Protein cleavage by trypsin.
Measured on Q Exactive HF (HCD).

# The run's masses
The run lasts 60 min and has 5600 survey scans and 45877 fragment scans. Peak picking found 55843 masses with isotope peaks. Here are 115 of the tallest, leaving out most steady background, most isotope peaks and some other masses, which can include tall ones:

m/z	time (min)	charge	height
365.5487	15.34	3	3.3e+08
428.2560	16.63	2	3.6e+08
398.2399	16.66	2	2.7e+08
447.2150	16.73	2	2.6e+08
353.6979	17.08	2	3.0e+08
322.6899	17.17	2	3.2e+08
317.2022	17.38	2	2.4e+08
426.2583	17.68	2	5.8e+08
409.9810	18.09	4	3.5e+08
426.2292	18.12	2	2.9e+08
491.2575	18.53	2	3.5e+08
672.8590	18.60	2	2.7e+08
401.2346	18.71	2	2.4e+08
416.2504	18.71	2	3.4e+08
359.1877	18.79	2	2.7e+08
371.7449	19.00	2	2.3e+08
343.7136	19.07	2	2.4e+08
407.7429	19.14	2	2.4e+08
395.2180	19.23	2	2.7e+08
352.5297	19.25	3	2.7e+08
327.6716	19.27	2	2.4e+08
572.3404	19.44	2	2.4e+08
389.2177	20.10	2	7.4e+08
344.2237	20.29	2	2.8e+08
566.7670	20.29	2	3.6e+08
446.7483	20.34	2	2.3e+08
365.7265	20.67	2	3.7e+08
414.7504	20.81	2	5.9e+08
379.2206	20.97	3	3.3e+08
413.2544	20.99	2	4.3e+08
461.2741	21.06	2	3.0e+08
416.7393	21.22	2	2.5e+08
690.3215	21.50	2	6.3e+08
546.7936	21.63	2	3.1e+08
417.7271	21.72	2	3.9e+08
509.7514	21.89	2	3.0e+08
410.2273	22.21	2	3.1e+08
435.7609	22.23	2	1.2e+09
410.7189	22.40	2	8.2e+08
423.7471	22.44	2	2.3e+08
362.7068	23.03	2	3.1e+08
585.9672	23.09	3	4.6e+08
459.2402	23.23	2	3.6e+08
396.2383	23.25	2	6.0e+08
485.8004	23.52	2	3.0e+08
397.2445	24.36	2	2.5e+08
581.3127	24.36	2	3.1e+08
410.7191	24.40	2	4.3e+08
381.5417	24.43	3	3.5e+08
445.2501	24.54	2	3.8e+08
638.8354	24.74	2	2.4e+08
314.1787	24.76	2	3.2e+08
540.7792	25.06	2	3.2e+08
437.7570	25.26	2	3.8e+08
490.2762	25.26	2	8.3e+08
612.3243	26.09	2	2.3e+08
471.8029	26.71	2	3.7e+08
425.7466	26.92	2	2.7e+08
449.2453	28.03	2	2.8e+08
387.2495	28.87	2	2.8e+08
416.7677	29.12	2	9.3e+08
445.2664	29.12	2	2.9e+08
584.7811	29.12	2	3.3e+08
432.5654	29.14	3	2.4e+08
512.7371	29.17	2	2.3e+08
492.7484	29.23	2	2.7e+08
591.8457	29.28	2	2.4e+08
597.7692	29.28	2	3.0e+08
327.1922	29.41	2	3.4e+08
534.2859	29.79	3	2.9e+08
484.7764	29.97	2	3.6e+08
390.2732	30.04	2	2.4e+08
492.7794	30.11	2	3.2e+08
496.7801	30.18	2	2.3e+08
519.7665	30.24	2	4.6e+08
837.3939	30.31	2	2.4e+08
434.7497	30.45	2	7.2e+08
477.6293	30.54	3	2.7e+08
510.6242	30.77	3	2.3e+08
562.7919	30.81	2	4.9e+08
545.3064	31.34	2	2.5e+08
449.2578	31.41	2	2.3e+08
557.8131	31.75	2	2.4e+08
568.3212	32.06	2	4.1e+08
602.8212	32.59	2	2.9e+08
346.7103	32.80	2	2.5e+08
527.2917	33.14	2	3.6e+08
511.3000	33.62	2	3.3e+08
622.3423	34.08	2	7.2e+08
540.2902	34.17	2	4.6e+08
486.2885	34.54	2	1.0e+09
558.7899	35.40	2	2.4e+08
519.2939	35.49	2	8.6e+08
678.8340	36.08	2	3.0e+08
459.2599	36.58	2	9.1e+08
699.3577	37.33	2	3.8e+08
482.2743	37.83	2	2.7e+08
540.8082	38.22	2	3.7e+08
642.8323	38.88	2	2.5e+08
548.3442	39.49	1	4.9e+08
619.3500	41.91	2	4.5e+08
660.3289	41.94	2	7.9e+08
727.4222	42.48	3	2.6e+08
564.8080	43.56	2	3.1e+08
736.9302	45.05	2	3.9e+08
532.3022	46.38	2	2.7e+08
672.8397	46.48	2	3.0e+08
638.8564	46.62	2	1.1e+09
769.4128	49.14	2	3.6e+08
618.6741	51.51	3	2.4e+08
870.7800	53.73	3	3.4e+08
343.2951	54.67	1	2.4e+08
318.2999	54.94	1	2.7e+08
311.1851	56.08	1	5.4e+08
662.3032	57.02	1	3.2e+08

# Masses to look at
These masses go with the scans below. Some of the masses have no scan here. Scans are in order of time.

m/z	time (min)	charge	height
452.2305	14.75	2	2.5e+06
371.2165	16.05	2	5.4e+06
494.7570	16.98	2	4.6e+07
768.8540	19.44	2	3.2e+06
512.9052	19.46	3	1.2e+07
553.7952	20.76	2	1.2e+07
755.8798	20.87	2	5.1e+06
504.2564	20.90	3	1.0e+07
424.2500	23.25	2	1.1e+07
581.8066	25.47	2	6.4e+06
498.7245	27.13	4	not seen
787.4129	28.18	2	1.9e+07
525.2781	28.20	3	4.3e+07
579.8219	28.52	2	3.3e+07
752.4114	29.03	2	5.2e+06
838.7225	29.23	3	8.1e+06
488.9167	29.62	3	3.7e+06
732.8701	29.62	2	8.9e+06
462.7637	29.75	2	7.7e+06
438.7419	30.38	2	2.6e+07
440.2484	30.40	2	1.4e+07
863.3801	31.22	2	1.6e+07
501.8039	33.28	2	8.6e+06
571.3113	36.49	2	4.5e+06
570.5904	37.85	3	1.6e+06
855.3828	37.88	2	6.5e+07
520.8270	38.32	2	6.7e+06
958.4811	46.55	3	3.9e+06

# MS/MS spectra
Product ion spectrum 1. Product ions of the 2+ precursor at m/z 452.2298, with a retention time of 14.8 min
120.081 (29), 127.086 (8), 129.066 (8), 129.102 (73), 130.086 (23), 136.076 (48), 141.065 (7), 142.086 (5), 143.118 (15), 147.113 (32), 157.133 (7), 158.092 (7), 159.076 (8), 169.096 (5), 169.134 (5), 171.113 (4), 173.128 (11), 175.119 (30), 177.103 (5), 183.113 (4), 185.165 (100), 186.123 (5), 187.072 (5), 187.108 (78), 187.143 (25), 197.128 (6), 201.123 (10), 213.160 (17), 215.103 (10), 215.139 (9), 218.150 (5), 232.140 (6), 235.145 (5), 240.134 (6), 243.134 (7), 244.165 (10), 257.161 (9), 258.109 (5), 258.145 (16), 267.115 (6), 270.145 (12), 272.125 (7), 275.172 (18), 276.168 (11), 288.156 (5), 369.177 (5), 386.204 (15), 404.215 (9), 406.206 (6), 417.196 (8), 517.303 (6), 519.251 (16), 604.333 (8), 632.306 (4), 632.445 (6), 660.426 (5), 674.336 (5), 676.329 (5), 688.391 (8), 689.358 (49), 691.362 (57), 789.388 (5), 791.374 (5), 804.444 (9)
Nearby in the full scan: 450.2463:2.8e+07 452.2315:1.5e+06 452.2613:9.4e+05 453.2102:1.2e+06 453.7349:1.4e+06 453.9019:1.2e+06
Fragment ions: 175.119 (y1); 276.168 (y2); 519.251 (y4); 689.358 (y6); 215.103 (b2); 272.125 (b3); 158.092 (y1-NH3); 386.204 (y7-NH3²⁺); 187.108 (a2)
Top candidate: DVGINETR
Reliability: 70%
Other possibilities: something else, 30%

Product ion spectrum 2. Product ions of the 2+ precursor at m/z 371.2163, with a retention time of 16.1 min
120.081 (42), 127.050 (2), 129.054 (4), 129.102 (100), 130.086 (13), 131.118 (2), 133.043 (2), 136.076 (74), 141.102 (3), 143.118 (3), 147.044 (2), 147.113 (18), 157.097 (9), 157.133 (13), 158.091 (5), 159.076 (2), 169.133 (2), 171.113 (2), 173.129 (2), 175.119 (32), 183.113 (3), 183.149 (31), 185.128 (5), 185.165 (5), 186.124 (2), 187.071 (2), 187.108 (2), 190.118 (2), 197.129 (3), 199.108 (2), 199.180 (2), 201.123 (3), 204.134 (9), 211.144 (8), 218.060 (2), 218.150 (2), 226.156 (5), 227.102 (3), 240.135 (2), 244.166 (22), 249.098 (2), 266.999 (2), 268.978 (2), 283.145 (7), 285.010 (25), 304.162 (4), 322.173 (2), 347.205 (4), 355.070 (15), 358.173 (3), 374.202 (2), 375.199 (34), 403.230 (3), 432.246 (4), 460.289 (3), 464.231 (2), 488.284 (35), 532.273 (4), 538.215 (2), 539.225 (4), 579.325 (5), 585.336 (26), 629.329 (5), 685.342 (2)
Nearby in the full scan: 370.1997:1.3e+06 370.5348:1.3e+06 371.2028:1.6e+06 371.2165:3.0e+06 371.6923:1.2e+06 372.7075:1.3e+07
Fragment ions: 175.119 (y1); 304.162 (y2); 375.199 (y3); 488.284 (y4); 585.336 (y5); 157.097 (b2); 158.091 (y1-NH3); 358.173 (y3-NH3); 129.102 (a2); 226.156 (a3)
Top candidate: GVPLAER
Reliability: 90%

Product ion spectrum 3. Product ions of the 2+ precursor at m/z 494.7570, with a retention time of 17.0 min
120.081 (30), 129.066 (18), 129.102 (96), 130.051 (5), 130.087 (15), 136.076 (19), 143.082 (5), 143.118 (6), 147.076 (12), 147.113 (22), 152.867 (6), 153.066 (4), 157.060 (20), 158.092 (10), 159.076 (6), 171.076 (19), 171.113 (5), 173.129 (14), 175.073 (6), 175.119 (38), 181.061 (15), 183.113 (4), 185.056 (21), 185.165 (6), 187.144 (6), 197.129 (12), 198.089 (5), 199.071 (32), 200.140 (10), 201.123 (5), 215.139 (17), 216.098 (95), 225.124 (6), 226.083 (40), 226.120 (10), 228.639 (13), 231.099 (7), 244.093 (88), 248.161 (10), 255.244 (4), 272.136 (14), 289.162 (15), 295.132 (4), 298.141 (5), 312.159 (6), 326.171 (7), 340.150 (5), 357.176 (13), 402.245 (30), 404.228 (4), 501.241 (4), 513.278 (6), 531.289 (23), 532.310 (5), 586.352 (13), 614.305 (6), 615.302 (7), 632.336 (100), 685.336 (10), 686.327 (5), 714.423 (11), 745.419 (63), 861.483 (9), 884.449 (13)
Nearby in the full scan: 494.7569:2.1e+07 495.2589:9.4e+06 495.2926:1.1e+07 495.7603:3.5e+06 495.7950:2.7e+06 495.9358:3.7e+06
Fragment ions: 175.119 (y1); 289.162 (y2); 402.245 (y3); 531.289 (y4); 632.336 (y5); 745.419 (y6); 244.093 (b2); 357.176 (b3); 158.092 (y1-NH3); 272.136 (y2-NH3); 513.278 (y4-H2O); 226.083 (b2-H2O); 340.150 (b3-NH3); 216.098 (a2); 187.144 (IT-CO internal); 197.129 (IT-H2O internal); 215.139 (IT internal); 231.099 (TE internal)
Top candidate: NEITEINR
Reliability: 95%

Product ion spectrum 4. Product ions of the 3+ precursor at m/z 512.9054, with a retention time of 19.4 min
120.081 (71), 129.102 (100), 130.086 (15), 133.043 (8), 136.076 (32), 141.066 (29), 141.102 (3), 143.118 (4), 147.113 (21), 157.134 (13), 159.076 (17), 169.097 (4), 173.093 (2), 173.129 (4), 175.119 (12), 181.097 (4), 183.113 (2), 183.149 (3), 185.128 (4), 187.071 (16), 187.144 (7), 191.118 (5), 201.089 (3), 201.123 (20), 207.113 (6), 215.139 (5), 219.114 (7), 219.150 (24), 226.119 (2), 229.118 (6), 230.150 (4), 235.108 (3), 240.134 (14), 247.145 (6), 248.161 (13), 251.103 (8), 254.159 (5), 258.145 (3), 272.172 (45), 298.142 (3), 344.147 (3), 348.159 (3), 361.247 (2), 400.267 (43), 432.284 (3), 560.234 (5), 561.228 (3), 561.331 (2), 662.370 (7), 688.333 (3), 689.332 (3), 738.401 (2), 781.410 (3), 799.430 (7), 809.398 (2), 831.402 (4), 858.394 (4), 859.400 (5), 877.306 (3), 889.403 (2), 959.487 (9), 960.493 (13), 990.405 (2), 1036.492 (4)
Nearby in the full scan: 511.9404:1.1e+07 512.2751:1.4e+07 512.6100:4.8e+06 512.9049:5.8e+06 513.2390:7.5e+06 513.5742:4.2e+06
Fragment ions: 147.113 (y1); 248.161 (y2); 361.247 (y3); 432.284 (y4); 561.331 (y5); 662.370 (y6); 799.430 (y7); 187.071 (b2); 129.102 (y1-H2O); 130.086 (y1-NH3); 230.150 (y2-H2O); 781.410 (y7-H2O); 560.234 (b5-H2O); 159.076 (a2); 344.147 (DID internal); 133.043 (Imm-C(cam)); 136.076 (Imm-Y)
Top candidate: ADIDYC(+57.02)HTEALTK
Reliability: 99%

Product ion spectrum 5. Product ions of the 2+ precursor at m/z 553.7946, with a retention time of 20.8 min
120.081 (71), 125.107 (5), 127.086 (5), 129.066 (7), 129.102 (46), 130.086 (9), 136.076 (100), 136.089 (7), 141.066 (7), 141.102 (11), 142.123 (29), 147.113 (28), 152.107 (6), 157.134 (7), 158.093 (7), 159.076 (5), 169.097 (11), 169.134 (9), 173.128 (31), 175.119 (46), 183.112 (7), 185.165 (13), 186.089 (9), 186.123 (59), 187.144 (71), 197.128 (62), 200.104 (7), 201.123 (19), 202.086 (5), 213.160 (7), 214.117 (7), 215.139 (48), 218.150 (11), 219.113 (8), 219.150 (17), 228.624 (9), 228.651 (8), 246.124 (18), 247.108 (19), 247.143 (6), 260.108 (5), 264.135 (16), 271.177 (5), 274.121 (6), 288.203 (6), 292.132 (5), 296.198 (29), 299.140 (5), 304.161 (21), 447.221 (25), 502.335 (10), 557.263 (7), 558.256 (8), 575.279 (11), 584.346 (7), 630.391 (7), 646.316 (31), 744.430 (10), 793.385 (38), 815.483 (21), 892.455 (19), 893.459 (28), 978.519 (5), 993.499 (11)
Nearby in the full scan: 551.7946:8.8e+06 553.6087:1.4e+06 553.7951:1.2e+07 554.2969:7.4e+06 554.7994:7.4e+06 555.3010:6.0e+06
Fragment ions: 147.113 (y1); 447.221 (y4); 575.279 (y5); 646.316 (y6); 793.385 (y7); 892.455 (y8); 993.499 (y9); 215.139 (b2); 129.102 (y1-H2O); 130.086 (y1-NH3); 558.256 (y5-NH3); 197.128 (b2-H2O); 296.198 (b3-H2O); 187.144 (a2); 120.081 (Imm-F)
Top candidate: ITVFAQGNEK
Reliability: 99%

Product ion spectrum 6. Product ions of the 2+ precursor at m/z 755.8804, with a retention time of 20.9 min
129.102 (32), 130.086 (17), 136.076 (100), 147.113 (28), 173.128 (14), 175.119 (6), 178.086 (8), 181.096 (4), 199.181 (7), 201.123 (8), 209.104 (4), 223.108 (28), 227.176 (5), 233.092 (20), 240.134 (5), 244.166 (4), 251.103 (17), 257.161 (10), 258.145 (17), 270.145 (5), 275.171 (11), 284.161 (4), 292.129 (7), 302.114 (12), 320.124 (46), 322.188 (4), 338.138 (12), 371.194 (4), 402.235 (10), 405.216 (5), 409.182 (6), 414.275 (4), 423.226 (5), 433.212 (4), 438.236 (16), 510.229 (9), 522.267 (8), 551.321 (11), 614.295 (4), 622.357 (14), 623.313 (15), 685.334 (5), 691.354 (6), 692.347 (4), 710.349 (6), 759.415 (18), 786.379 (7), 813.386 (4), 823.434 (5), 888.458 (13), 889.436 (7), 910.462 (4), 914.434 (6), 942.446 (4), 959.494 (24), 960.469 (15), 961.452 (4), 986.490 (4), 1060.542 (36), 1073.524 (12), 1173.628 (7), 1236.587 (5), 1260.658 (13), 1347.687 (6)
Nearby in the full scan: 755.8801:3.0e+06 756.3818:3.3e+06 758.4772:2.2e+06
Fragment ions: 147.113 (y1); 275.171 (y2); 438.236 (y3); 551.321 (y4); 622.357 (y5); 759.415 (y6); 888.458 (y7); 959.494 (y8); 1060.542 (y9); 1173.628 (y10); 1260.658 (y11); 1347.687 (y12); 251.103 (b2); 338.138 (b3); 1073.524 (b10); 1236.587 (b11); 129.102 (y1-H2O); 130.086 (y1-NH3); 257.161 (y2-H2O); 258.145 (y2-NH3); 522.267 (y9-NH3²⁺); 233.092 (b2-H2O); 320.124 (b3-H2O); 433.212 (b4-H2O); 223.108 (a2); 173.128 (SL-CO internal); 201.123 (SL internal); 209.104 (HA internal); 292.129 (YQ internal); 322.188 (HAL internal); 405.216 (LYQ internal); 409.182 (AEHA internal); 136.076 (Imm-Y)
Top candidate: YSSLTAEHALYQK
Reliability: 99%

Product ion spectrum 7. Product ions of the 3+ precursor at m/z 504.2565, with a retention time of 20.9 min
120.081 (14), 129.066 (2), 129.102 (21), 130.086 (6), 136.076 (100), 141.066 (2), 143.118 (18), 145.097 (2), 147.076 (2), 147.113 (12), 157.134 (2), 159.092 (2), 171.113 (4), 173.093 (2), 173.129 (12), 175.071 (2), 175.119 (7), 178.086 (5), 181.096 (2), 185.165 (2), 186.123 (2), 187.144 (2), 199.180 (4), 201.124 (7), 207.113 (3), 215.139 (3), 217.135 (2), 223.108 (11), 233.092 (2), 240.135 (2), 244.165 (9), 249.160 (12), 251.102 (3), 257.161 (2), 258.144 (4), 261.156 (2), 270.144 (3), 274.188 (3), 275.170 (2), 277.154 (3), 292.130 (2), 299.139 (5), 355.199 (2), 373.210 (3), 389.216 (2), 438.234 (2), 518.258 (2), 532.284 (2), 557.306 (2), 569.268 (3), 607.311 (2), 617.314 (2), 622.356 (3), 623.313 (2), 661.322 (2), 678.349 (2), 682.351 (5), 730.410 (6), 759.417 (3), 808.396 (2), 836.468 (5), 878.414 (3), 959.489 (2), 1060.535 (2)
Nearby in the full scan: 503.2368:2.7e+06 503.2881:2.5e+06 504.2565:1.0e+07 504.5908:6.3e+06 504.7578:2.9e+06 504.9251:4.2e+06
The same neutral mass as scan 6, at another charge and at about the same time. The peaks in common include scan 6's b2, y1, y2, y3, y5, y6, y8 and y9.
Fragment ions: 147.113 (y1); 275.170 (y2); 438.234 (y3); 622.356 (y5); 759.417 (y6); 959.489 (y8); 1060.535 (y9); 251.102 (b2); 623.313 (b6); 129.102 (y1-H2O); 130.086 (y1-NH3); 257.161 (y2-H2O); 258.144 (y2-NH3); 233.092 (b2-H2O); 223.108 (a2); 145.097 (TA-CO internal); 147.076 (SS-CO internal); 173.093 (TA internal); 173.129 (SL-CO internal); 175.071 (SS internal); 187.144 (LT-CO internal); 201.124 (SL internal); 215.139 (LT internal); 249.160 (LY-CO internal); 277.154 (LY internal); 292.130 (YQ internal); 373.210 (SLTA internal); 136.076 (Imm-Y)
Top candidate: YSSLTAEHALYQK
Reliability: 99%

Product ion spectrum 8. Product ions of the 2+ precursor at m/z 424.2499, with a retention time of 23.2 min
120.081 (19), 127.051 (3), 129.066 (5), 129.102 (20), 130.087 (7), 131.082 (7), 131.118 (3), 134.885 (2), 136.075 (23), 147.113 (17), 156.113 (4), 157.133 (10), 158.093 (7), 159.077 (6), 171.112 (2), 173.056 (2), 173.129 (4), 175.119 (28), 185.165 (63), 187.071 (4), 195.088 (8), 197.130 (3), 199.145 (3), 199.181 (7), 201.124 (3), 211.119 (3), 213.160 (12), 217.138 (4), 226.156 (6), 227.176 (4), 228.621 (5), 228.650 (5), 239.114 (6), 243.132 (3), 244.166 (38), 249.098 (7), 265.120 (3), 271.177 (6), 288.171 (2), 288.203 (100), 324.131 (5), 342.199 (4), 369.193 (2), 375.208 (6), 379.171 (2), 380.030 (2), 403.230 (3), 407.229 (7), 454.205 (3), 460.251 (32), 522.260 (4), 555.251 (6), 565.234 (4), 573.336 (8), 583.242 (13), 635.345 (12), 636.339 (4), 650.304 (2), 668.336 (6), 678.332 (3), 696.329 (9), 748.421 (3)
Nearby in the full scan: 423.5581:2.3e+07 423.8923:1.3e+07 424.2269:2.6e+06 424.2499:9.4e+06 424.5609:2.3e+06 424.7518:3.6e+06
Fragment ions: 147.113 (y1); 244.166 (y2); 407.229 (y3); 522.260 (y4); 635.345 (y5); 748.421 (y6); 213.160 (b2); 129.102 (y1-H2O); 130.087 (y1-NH3); 226.156 (y2-H2O); 185.165 (a2); 136.075 (Imm-Y)
Top candidate: VIIDYPK
Reliability: 99%

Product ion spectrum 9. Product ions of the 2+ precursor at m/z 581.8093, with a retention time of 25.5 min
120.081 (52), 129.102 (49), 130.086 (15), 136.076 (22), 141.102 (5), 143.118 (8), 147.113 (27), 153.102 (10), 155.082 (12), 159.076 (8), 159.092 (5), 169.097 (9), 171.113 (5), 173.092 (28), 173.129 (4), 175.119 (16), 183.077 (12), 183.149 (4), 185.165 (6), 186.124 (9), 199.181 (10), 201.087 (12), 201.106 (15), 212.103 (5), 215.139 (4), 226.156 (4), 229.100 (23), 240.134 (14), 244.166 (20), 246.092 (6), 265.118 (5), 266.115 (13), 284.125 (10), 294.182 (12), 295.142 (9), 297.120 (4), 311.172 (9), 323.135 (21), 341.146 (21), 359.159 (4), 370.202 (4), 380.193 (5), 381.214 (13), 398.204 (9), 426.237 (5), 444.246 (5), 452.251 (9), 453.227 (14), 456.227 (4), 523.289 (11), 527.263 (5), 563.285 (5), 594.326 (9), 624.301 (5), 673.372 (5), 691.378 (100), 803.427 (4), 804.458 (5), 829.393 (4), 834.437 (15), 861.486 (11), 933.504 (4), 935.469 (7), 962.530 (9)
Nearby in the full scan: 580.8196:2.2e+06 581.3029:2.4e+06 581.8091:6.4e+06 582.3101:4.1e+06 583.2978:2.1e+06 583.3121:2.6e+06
Fragment ions: 147.113 (y1); 294.182 (y2); 381.214 (y3); 452.251 (y4); 523.289 (y5); 594.326 (y6); 691.378 (y7); 804.458 (y8); 861.486 (y9); 962.530 (y10); 201.087 (b2); 359.159 (b4); 129.102 (y1-H2O); 130.086 (y1-NH3); 673.372 (y7-H2O); 183.077 (b2-H2O); 284.125 (b3-H2O); 341.146 (b4-H2O); 173.092 (a2); 141.102 (PA-CO internal); 143.118 (GL-CO internal); 159.076 (TG internal); 169.097 (PA internal); 171.113 (GL internal); 240.134 (PAA internal); 311.172 (PAAA internal); 398.204 (PAAAS internal); 120.081 (Imm-F)
Top candidate: EATGLPAAASFK
Reliability: 99%

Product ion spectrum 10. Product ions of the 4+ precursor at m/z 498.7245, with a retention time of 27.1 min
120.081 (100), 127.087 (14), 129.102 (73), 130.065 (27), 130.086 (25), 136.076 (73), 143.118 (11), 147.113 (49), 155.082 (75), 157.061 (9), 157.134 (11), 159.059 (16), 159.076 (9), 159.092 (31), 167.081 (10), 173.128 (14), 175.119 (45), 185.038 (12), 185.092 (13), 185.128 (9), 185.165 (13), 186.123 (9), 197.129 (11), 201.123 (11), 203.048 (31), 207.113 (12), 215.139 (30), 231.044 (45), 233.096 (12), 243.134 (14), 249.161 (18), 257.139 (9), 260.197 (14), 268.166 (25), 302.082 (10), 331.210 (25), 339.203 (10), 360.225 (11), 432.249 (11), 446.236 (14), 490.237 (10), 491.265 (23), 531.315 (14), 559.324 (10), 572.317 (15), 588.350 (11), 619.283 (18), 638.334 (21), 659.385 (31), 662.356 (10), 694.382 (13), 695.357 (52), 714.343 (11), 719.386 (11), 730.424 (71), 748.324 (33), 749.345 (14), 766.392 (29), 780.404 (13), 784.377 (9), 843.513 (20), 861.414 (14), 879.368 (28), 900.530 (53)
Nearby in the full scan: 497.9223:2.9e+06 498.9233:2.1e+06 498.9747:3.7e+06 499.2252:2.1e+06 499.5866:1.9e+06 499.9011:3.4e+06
Fragment ions: 175.119 (y1); 490.237 (y3); 619.283 (y4); 748.324 (y5); 879.368 (y6); 243.134 (b2); 215.139 (a2); 136.076 (Imm-Y); 159.092 (Imm-W)
Top candidate: LEMDYRPAHMEEWER
Reliability: 90%

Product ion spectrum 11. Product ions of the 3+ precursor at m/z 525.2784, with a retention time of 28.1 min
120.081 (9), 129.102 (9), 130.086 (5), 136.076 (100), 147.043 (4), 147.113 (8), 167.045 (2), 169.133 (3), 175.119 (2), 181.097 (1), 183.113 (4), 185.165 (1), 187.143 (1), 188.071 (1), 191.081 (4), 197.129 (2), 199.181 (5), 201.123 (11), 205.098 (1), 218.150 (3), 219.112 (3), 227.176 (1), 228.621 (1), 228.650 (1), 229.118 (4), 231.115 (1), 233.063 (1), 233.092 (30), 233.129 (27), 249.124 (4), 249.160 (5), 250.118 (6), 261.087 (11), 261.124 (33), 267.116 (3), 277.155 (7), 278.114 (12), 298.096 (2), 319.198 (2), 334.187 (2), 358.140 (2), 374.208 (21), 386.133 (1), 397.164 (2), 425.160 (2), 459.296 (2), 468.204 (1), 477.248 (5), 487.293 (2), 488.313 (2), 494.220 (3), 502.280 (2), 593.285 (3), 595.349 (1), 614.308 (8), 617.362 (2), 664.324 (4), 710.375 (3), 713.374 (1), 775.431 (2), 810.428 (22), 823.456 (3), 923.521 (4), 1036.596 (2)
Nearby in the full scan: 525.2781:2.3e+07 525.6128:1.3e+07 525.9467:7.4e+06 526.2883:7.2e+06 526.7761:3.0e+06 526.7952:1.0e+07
Fragment ions: 147.113 (y1); 218.150 (y2); 477.248 (y4); 614.308 (y5); 713.374 (y6); 810.428 (y7); 923.521 (y8); 1036.596 (y9); 278.114 (b2); 129.102 (y1-H2O); 130.086 (y1-NH3); 201.123 (y2-NH3); 261.087 (b2-NH3); 358.140 (b3-NH3); 250.118 (a2); 169.133 (PV-CO internal); 197.129 (PV internal); 199.181 (LI-CO internal); 227.176 (LI internal); 233.129 (PY-CO internal); 249.160 (YL-CO internal); 261.124 (PY internal); 277.155 (YL internal); 298.096 (HC(+57.02) internal); 334.187 (PVH internal); 374.208 (PYL internal); 397.164 (VHC(+57.02) internal); 468.204 (HC(+57.02)VA internal); 487.293 (PYLI internal); 494.220 (PVHC(+57.02) internal); 593.285 (PVHC(+57.02)V internal); 664.324 (PVHC(+57.02)VA internal); 136.076 (Imm-Y)
Top candidate: YNPYLIPVHC(+57.02)VAK
Reliability: 99%

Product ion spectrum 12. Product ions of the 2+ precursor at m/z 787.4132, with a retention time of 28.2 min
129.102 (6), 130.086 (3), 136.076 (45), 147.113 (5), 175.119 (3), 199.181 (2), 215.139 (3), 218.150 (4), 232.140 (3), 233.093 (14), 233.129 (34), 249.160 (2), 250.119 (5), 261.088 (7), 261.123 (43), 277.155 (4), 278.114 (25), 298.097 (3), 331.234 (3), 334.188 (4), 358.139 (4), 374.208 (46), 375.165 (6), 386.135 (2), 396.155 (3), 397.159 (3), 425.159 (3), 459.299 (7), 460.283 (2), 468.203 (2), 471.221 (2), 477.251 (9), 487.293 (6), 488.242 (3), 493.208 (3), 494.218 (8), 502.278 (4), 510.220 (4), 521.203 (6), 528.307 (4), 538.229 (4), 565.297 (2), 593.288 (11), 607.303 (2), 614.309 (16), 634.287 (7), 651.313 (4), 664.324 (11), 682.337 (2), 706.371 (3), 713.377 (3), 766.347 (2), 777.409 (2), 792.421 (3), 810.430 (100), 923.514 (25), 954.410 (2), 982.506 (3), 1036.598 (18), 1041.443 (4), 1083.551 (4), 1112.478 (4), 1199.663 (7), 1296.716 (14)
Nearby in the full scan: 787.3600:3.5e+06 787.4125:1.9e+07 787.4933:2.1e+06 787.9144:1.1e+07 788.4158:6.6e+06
Same neutral mass as scan 11, at another charge and at about the same time. Shared peaks include that scan's y1, y2, y4, y5, y6, y7, y8 and y9.
Fragment ions: 147.113 (y1); 218.150 (y2); 477.251 (y4); 614.309 (y5); 713.377 (y6); 810.430 (y7); 923.514 (y8); 1036.598 (y9); 1199.663 (y10); 1296.716 (y11); 278.114 (b2); 375.165 (b3); 538.229 (b4); 651.313 (b5); 129.102 (y1-H2O); 130.086 (y1-NH3); 261.088 (b2-NH3); 358.139 (b3-NH3); 521.203 (b4-NH3); 634.287 (b5-NH3); 250.119 (a2); 233.129 (PY-CO internal); 249.160 (YL-CO internal); 261.123 (PY internal); 277.155 (YL internal); 298.097 (HC(+57.02) internal); 334.188 (PVH internal); 374.208 (PYL internal); 468.203 (HC(+57.02)VA internal); 487.293 (PYLI internal); 494.218 (PVHC(+57.02) internal); 593.288 (PVHC(+57.02)V internal); 664.324 (PVHC(+57.02)VA internal); 136.076 (Imm-Y)
Top candidate: YNPYLIPVHC(+57.02)VAK
Reliability: 99%

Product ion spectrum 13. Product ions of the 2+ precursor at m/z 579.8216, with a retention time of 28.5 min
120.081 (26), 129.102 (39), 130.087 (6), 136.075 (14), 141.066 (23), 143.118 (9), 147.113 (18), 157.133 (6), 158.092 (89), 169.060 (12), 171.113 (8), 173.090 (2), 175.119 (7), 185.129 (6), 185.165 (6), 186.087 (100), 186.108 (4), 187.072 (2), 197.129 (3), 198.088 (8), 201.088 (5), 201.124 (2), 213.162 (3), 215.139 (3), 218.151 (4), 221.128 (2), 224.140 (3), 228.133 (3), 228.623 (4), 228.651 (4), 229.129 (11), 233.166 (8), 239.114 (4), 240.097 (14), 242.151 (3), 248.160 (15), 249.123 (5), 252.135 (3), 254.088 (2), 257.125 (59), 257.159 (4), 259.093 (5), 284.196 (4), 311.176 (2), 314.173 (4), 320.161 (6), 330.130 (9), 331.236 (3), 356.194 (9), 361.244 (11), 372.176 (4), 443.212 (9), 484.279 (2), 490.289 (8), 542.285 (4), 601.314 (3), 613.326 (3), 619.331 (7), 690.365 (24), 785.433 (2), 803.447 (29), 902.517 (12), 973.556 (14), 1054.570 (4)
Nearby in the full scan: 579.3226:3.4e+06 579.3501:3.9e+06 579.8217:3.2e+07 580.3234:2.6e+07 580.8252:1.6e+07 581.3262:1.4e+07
Fragment ions: 147.113 (y1); 248.160 (y2); 361.244 (y3); 490.289 (y4); 619.331 (y5); 690.365 (y6); 803.447 (y7); 902.517 (y8); 973.556 (y9); 186.087 (b2); 257.125 (b3); 356.194 (b4); 129.102 (y1-H2O); 130.087 (y1-NH3); 601.314 (y5-H2O); 785.433 (y7-H2O); 169.060 (b2-NH3); 239.114 (b3-H2O); 240.097 (b3-NH3); 158.092 (a2); 229.129 (a3); 143.118 (AV-CO internal); 157.133 (LA-CO internal); 171.113 (AV internal); 173.090 (AE-CO internal); 185.129 (LA internal); 197.129 (LT-H2O internal); 201.088 (AE internal); 215.139 (LT internal); 242.151 (AAV internal); 259.093 (EE internal); 284.196 (AVL internal); 314.173 (LAE internal); 330.130 (AEE internal); 372.176 (EEL internal); 443.212 (LAEE internal)
Top candidate: NAAVLAEELTK
Reliability: 99%

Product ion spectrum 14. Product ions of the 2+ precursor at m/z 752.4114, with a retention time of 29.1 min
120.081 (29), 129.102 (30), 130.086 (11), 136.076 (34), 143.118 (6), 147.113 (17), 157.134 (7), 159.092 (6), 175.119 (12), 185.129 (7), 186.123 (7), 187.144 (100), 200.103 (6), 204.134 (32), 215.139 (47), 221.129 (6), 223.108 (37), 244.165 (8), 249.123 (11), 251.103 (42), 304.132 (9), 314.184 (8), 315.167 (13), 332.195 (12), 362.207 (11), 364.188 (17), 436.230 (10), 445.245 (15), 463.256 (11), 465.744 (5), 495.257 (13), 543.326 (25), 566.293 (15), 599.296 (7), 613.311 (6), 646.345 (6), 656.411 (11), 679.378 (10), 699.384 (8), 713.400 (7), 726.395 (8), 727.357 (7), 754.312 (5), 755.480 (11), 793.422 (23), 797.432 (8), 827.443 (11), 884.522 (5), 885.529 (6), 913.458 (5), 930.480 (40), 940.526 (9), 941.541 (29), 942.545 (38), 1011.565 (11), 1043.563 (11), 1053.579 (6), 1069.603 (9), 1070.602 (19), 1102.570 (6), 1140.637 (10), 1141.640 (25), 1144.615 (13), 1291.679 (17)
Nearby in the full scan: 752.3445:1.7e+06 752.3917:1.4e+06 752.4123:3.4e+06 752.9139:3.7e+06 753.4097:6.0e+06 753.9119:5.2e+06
Fragment ions: 175.119 (y1); 543.326 (y5); 656.411 (y6); 755.480 (y7); 884.522 (y8); 941.541 (y9); 1069.603 (y10); 1140.637 (y11); 251.103 (b2); 364.188 (b3); 223.108 (a2); 136.076 (Imm-Y)
Top candidate: SYIAQGEVLPVATR
Reliability: 99%

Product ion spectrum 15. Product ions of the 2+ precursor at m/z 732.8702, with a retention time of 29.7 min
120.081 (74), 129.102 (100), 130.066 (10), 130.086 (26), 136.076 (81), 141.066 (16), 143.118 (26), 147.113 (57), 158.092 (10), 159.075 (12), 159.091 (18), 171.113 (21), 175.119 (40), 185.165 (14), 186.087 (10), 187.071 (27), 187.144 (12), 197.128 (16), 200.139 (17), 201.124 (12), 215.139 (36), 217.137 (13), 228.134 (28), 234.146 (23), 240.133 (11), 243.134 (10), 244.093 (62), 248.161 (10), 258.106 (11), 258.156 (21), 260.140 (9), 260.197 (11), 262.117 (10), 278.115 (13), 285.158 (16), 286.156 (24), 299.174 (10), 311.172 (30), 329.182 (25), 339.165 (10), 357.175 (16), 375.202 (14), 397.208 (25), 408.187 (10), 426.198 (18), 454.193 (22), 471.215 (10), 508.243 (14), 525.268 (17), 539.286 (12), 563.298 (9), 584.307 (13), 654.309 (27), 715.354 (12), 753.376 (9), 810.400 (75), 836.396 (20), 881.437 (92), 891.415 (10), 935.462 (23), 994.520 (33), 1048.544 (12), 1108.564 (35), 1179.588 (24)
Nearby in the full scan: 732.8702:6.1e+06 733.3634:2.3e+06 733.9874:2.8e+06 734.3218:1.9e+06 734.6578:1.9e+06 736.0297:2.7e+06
Fragment ions: 175.119 (y1); 563.298 (y4); 836.396 (y7); 935.462 (y8); 1048.544 (y9); 1179.588 (y10); 286.156 (b2); 158.092 (y1-NH3); 159.091 (Imm-W)
Top candidate: WVMIVSADKEMR
Reliability: 90%

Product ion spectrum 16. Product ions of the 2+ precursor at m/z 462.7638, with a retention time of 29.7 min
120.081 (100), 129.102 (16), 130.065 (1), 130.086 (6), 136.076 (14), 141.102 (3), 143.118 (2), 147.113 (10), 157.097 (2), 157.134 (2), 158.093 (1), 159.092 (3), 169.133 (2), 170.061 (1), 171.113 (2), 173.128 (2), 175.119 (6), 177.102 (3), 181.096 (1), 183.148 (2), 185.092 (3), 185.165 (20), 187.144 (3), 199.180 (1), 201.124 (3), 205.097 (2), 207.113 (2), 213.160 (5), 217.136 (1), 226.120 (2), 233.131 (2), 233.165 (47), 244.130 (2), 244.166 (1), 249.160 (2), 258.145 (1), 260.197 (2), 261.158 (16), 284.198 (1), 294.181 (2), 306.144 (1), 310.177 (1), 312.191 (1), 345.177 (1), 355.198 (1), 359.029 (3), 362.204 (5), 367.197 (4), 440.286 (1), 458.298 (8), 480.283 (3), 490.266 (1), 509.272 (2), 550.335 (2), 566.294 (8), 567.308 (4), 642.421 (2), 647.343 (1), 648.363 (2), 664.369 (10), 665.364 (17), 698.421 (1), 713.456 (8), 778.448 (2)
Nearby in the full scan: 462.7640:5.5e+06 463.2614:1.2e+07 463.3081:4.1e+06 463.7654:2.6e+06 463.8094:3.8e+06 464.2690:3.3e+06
Fragment ions: 147.113 (y1); 310.177 (y2); 367.197 (y3); 480.283 (y4); 567.308 (y5); 664.369 (y6); 261.158 (b2); 129.102 (y1-H2O); 130.086 (y1-NH3); 647.343 (y6-NH3); 233.165 (a2); 143.118 (IG-CO internal); 157.097 (PS-CO internal); 171.113 (IG internal); 173.128 (SI-CO internal); 185.092 (PS internal); 201.124 (SI internal); 258.145 (SIG internal); 355.198 (PSIG internal); 120.081 (Imm-F); 136.076 (Imm-Y)
Top candidate: LFPSIGYK
Reliability: 99%

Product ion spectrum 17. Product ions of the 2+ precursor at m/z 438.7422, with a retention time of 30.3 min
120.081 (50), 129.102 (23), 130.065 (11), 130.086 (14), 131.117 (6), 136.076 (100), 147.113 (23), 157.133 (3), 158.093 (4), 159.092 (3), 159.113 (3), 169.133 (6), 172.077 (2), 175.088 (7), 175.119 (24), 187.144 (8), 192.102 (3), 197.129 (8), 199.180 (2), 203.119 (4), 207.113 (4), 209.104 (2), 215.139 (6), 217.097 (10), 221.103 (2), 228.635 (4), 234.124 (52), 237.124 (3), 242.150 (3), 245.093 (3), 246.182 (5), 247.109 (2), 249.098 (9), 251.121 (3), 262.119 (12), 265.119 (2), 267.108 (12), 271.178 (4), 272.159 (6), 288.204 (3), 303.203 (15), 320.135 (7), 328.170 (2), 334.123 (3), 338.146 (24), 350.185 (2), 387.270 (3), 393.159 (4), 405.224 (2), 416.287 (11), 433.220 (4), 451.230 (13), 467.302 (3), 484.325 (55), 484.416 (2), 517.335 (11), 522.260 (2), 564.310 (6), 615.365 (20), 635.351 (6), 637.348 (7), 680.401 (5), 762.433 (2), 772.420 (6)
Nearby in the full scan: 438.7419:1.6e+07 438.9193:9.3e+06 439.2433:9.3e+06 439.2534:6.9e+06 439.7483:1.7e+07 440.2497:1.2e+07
Fragment ions: 175.119 (y1); 288.204 (y2); 387.270 (y3); 484.325 (y4); 615.365 (y5); 762.433 (y6); 262.119 (b2); 393.159 (b3); 158.093 (y1-NH3); 271.178 (y2-NH3); 467.302 (y4-NH3); 245.093 (b2-NH3); 234.124 (a2); 328.170 (MPV internal); 120.081 (Imm-F)
Top candidate: NFMPVLR
Reliability: 99%
Another precursor seems to contribute: EHALLAYTLGVK [z=3] - 147.113 (y1); 246.182 (y2); 267.108 (b2); 303.203 (y3); 338.146 (b3); 416.287 (y4); 451.230 (b4); 517.335 (y5); 564.310 (b5); 635.351 (b6); 680.401 (y6)

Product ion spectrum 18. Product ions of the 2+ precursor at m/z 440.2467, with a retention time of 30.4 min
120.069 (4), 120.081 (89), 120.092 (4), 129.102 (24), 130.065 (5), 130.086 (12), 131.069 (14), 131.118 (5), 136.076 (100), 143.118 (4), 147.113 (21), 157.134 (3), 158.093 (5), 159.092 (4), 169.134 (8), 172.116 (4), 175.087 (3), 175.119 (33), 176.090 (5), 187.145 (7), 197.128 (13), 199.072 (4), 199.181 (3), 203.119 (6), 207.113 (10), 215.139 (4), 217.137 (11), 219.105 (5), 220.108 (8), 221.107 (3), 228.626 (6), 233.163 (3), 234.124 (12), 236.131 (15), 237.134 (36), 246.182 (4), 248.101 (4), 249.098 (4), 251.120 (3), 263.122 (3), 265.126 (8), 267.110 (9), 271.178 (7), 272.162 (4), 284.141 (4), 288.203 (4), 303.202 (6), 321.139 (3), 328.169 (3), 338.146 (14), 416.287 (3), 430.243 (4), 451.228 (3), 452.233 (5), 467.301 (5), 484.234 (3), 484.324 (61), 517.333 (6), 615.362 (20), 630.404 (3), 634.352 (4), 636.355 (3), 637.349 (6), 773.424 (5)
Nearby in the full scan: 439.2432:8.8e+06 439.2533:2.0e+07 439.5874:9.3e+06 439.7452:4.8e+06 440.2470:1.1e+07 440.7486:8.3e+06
Fragment ions: 175.119 (y1); 288.203 (y2); 484.324 (y4); 615.362 (y5); 158.093 (y1-NH3); 271.178 (y2-NH3); 467.301 (y4-NH3); 234.124 (a2); 328.169 (MPV internal); 120.081 (Imm-F)
Top candidate: NFMPVLR picked at isotope +3
Reliability: 90%

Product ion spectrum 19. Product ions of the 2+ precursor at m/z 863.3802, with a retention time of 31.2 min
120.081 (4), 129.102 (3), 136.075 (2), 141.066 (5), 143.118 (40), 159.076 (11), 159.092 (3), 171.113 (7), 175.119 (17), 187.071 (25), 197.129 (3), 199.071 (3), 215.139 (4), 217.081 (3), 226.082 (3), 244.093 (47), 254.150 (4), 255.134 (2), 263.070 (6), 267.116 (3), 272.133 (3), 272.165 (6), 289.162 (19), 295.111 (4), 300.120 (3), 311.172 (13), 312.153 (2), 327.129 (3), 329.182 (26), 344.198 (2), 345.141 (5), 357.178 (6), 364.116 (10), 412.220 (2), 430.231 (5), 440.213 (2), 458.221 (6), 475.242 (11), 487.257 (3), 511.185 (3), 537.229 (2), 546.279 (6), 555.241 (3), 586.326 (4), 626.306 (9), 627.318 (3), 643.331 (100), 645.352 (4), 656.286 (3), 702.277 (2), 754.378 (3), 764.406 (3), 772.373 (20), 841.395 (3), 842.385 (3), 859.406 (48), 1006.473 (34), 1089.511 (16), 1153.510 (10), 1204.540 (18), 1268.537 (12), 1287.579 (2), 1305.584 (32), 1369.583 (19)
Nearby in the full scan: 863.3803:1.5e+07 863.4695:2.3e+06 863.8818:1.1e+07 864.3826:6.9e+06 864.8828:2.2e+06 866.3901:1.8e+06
Fragment ions: 175.119 (y1); 289.162 (y2); 475.242 (y3); 546.279 (y4); 643.331 (y5); 772.373 (y6); 859.406 (y7); 1006.473 (y8); 1153.510 (y9); 1268.537 (y10); 1369.583 (y11); 187.071 (b2); 244.093 (b3); 357.178 (b4); 458.221 (b5); 272.133 (y2-NH3); 626.306 (y5-NH3); 841.395 (y7-H2O); 842.385 (y7-NH3); 1089.511 (y9-CH4SO); 1204.540 (y10-CH4SO); 1305.584 (y11-CH4SO); 226.082 (b3-H2O); 440.213 (b5-H2O); 555.241 (b6-H2O); 656.286 (b7-CH4SO); 702.277 (b7-H2O); 159.076 (a2); 329.182 (a4); 430.231 (a5); 143.118 (GI-CO internal); 171.113 (GI internal); 197.129 (IT-H2O internal); 199.071 (TD-H2O internal); 215.139 (IT internal); 217.081 (TD internal); 263.070 (DM(+15.99) internal); 267.116 (M(+15.99)F-CO internal); 295.111 (M(+15.99)F internal); 364.116 (TDM(+15.99) internal); 511.185 (TDM(+15.99)F internal); 120.081 (Imm-F); 159.092 (Imm-W)
Top candidate: GEGITDM(+15.99)FSEPAWNR
Reliability: 99%

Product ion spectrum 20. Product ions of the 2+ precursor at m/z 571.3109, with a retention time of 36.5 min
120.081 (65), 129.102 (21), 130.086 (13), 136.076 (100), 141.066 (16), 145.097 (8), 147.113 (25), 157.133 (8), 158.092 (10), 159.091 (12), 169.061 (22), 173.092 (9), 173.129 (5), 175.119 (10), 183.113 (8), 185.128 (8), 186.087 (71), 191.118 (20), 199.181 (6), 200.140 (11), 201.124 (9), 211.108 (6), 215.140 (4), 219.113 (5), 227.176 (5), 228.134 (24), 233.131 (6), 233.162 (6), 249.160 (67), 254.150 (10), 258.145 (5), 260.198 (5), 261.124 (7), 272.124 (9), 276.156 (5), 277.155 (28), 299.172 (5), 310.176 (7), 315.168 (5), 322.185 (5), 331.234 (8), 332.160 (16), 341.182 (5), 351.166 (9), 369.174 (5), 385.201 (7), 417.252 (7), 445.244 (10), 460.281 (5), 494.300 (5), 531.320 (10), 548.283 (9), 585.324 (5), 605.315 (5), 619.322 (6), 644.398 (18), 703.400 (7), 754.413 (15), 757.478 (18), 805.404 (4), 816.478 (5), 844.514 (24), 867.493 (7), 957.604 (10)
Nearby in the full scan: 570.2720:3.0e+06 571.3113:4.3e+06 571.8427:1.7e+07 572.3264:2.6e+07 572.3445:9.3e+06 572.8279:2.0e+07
Fragment ions: 147.113 (y1); 276.156 (y2); 605.315 (y5); 277.155 (b2); 129.102 (y1-H2O); 130.086 (y1-NH3); 258.145 (y2-H2O); 249.160 (a2); 120.081 (Imm-F); 136.076 (Imm-Y)
Top candidate: LYFITLDEK
Reliability: 98%

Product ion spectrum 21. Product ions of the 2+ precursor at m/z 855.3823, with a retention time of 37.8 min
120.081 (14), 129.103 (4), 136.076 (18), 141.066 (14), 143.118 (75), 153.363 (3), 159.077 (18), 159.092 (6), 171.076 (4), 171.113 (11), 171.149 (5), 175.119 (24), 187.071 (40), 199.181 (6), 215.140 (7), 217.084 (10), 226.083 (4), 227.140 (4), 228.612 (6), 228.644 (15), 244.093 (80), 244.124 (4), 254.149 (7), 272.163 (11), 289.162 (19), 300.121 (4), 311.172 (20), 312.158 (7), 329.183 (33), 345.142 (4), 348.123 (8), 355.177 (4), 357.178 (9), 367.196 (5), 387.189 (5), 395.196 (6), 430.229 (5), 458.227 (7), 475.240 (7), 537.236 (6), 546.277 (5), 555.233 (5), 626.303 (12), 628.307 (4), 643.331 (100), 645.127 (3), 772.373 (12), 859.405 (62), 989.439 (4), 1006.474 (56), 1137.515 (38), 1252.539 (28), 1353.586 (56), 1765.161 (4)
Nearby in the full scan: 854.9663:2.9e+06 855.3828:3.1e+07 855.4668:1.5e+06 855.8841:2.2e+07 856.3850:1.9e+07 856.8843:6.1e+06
Against scan 19, this peptide measures about 16.00 Da lighter. Shared peaks include scan 19's y1, y2, y3, y4, y5, y6, y7 and y8. Moved by the same mass: scan 19's y9 to 1137.515, y10 to 1252.539, y11 to 1353.586.
Fragment ions: 175.119 (y1); 289.162 (y2); 475.240 (y3); 546.277 (y4); 643.331 (y5); 772.373 (y6); 859.405 (y7); 1006.474 (y8); 1137.515 (y9); 1252.539 (y10); 1353.586 (y11); 187.071 (b2); 244.093 (b3); 357.178 (b4); 458.227 (b5); 626.303 (y5-NH3); 989.439 (y8-NH3); 226.083 (b3-H2O); 159.077 (a2); 329.183 (a4); 430.229 (a5); 143.118 (GI-CO internal); 171.113 (GI internal); 215.140 (IT internal); 217.084 (TD internal); 254.149 (GIT-H2O internal); 272.163 (GIT internal); 348.123 (TDM internal); 355.177 (PAW internal); 387.189 (GITD internal); 120.081 (Imm-F); 159.092 (Imm-W)
Top candidate: GEGITDMFSEPAWNR
Reliability: 99%

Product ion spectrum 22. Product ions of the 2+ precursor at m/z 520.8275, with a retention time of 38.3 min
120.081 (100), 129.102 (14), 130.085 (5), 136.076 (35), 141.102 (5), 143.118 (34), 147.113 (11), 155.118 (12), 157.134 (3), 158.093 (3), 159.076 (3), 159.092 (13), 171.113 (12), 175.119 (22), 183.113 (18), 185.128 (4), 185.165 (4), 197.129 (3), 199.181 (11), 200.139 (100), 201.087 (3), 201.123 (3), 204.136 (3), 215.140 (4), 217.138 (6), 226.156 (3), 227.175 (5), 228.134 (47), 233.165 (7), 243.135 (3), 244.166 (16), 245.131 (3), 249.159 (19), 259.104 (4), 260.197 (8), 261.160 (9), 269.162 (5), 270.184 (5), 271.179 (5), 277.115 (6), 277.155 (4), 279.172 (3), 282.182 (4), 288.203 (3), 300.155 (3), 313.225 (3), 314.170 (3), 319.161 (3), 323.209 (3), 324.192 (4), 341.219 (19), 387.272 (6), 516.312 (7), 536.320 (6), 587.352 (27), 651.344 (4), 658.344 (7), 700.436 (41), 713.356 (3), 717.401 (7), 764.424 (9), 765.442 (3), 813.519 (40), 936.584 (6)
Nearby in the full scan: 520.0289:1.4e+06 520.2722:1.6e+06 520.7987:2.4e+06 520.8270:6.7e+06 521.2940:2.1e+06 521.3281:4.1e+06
Fragment ions: 175.119 (y1); 288.203 (y2); 387.272 (y3); 516.312 (y4); 587.352 (y5); 700.436 (y6); 813.519 (y7); 228.134 (b2); 341.219 (b3); 158.093 (y1-NH3); 271.179 (y2-NH3); 323.209 (b3-H2O); 324.192 (b3-NH3); 200.139 (a2); 313.225 (a3); 157.134 (LA-CO internal); 185.128 (LA internal); 199.181 (LL-CO internal); 201.087 (AE internal); 227.175 (LL internal); 300.155 (AEV internal); 314.170 (LAE internal)
Top candidate: NLLLAEVIR
Reliability: 90%
Other possibilities: NIIIALIDR, 10%
Another sequence also explains some of the peaks.

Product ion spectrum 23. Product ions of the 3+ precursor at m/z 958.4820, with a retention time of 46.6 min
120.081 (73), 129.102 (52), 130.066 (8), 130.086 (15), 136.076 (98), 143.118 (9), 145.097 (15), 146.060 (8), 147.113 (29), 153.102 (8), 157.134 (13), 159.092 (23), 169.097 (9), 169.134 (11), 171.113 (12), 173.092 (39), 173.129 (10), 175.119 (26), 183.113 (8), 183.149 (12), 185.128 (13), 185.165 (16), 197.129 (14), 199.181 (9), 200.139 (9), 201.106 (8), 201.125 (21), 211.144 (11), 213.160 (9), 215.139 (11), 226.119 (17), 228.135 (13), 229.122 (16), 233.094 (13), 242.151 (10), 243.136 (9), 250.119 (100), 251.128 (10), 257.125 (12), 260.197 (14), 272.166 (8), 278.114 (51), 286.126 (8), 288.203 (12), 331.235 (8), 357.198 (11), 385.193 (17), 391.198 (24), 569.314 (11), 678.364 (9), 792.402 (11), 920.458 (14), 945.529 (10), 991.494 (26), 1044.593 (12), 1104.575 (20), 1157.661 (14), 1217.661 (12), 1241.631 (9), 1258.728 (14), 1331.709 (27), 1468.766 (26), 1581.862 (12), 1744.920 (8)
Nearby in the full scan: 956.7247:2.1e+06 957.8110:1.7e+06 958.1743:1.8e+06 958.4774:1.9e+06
Fragment ions: 175.119 (y1); 288.203 (y2); 678.364 (y6); 792.402 (y7); 920.458 (y8); 991.494 (y9); 1104.575 (y10); 1217.661 (y11); 1331.709 (y12); 1468.766 (y13); 1581.862 (y14); 1744.920 (y15); 278.114 (b2); 391.198 (b3); 229.122 (y4-NH3²⁺); 250.119 (a2); 143.118 (IG-CO internal); 157.134 (LA-CO internal); 171.113 (IG internal); 185.128 (LA internal); 200.139 (QV-CO internal); 215.139 (EL-CO internal); 228.135 (QV internal); 242.151 (IGA internal); 243.136 (EL internal); 257.125 (GAQ internal); 120.081 (Imm-F); 136.076 (Imm-Y)
Top candidate: NYIGAQVSYMYLHNLLAQNGFGELR picked at isotope +2
Reliability: 98%

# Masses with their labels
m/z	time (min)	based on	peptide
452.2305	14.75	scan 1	DVGINETR (uncertain)
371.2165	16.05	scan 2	GVPLAER
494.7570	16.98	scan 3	NEITEINR
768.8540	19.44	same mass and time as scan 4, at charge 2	ADIDYC(+57.02)HTEALTK
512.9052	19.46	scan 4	ADIDYC(+57.02)HTEALTK
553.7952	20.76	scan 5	ITVFAQGNEK
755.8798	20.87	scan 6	YSSLTAEHALYQK
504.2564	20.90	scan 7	YSSLTAEHALYQK
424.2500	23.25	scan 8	VIIDYPK
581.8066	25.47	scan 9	EATGLPAAASFK
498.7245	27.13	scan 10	LEMDYRPAHMEEWER
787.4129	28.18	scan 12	YNPYLIPVHC(+57.02)VAK
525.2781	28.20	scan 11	YNPYLIPVHC(+57.02)VAK
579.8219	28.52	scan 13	NAAVLAEELTK
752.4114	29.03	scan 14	SYIAQGEVLPVATR
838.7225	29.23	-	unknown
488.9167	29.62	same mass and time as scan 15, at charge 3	WVMIVSADKEMR
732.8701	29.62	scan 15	WVMIVSADKEMR
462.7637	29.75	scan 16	LFPSIGYK
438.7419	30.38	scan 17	NFMPVLR
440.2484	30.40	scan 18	NFMPVLR picked at isotope +3
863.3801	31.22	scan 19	GEGITDM(+15.99)FSEPAWNR
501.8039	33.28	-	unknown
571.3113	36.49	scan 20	LYFITLDEK
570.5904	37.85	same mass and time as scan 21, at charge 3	GEGITDMFSEPAWNR
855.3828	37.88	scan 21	GEGITDMFSEPAWNR
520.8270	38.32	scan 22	NLLLAEVIR
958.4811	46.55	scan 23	NYIGAQVSYMYLHNLLAQNGFGELR picked at isotope +2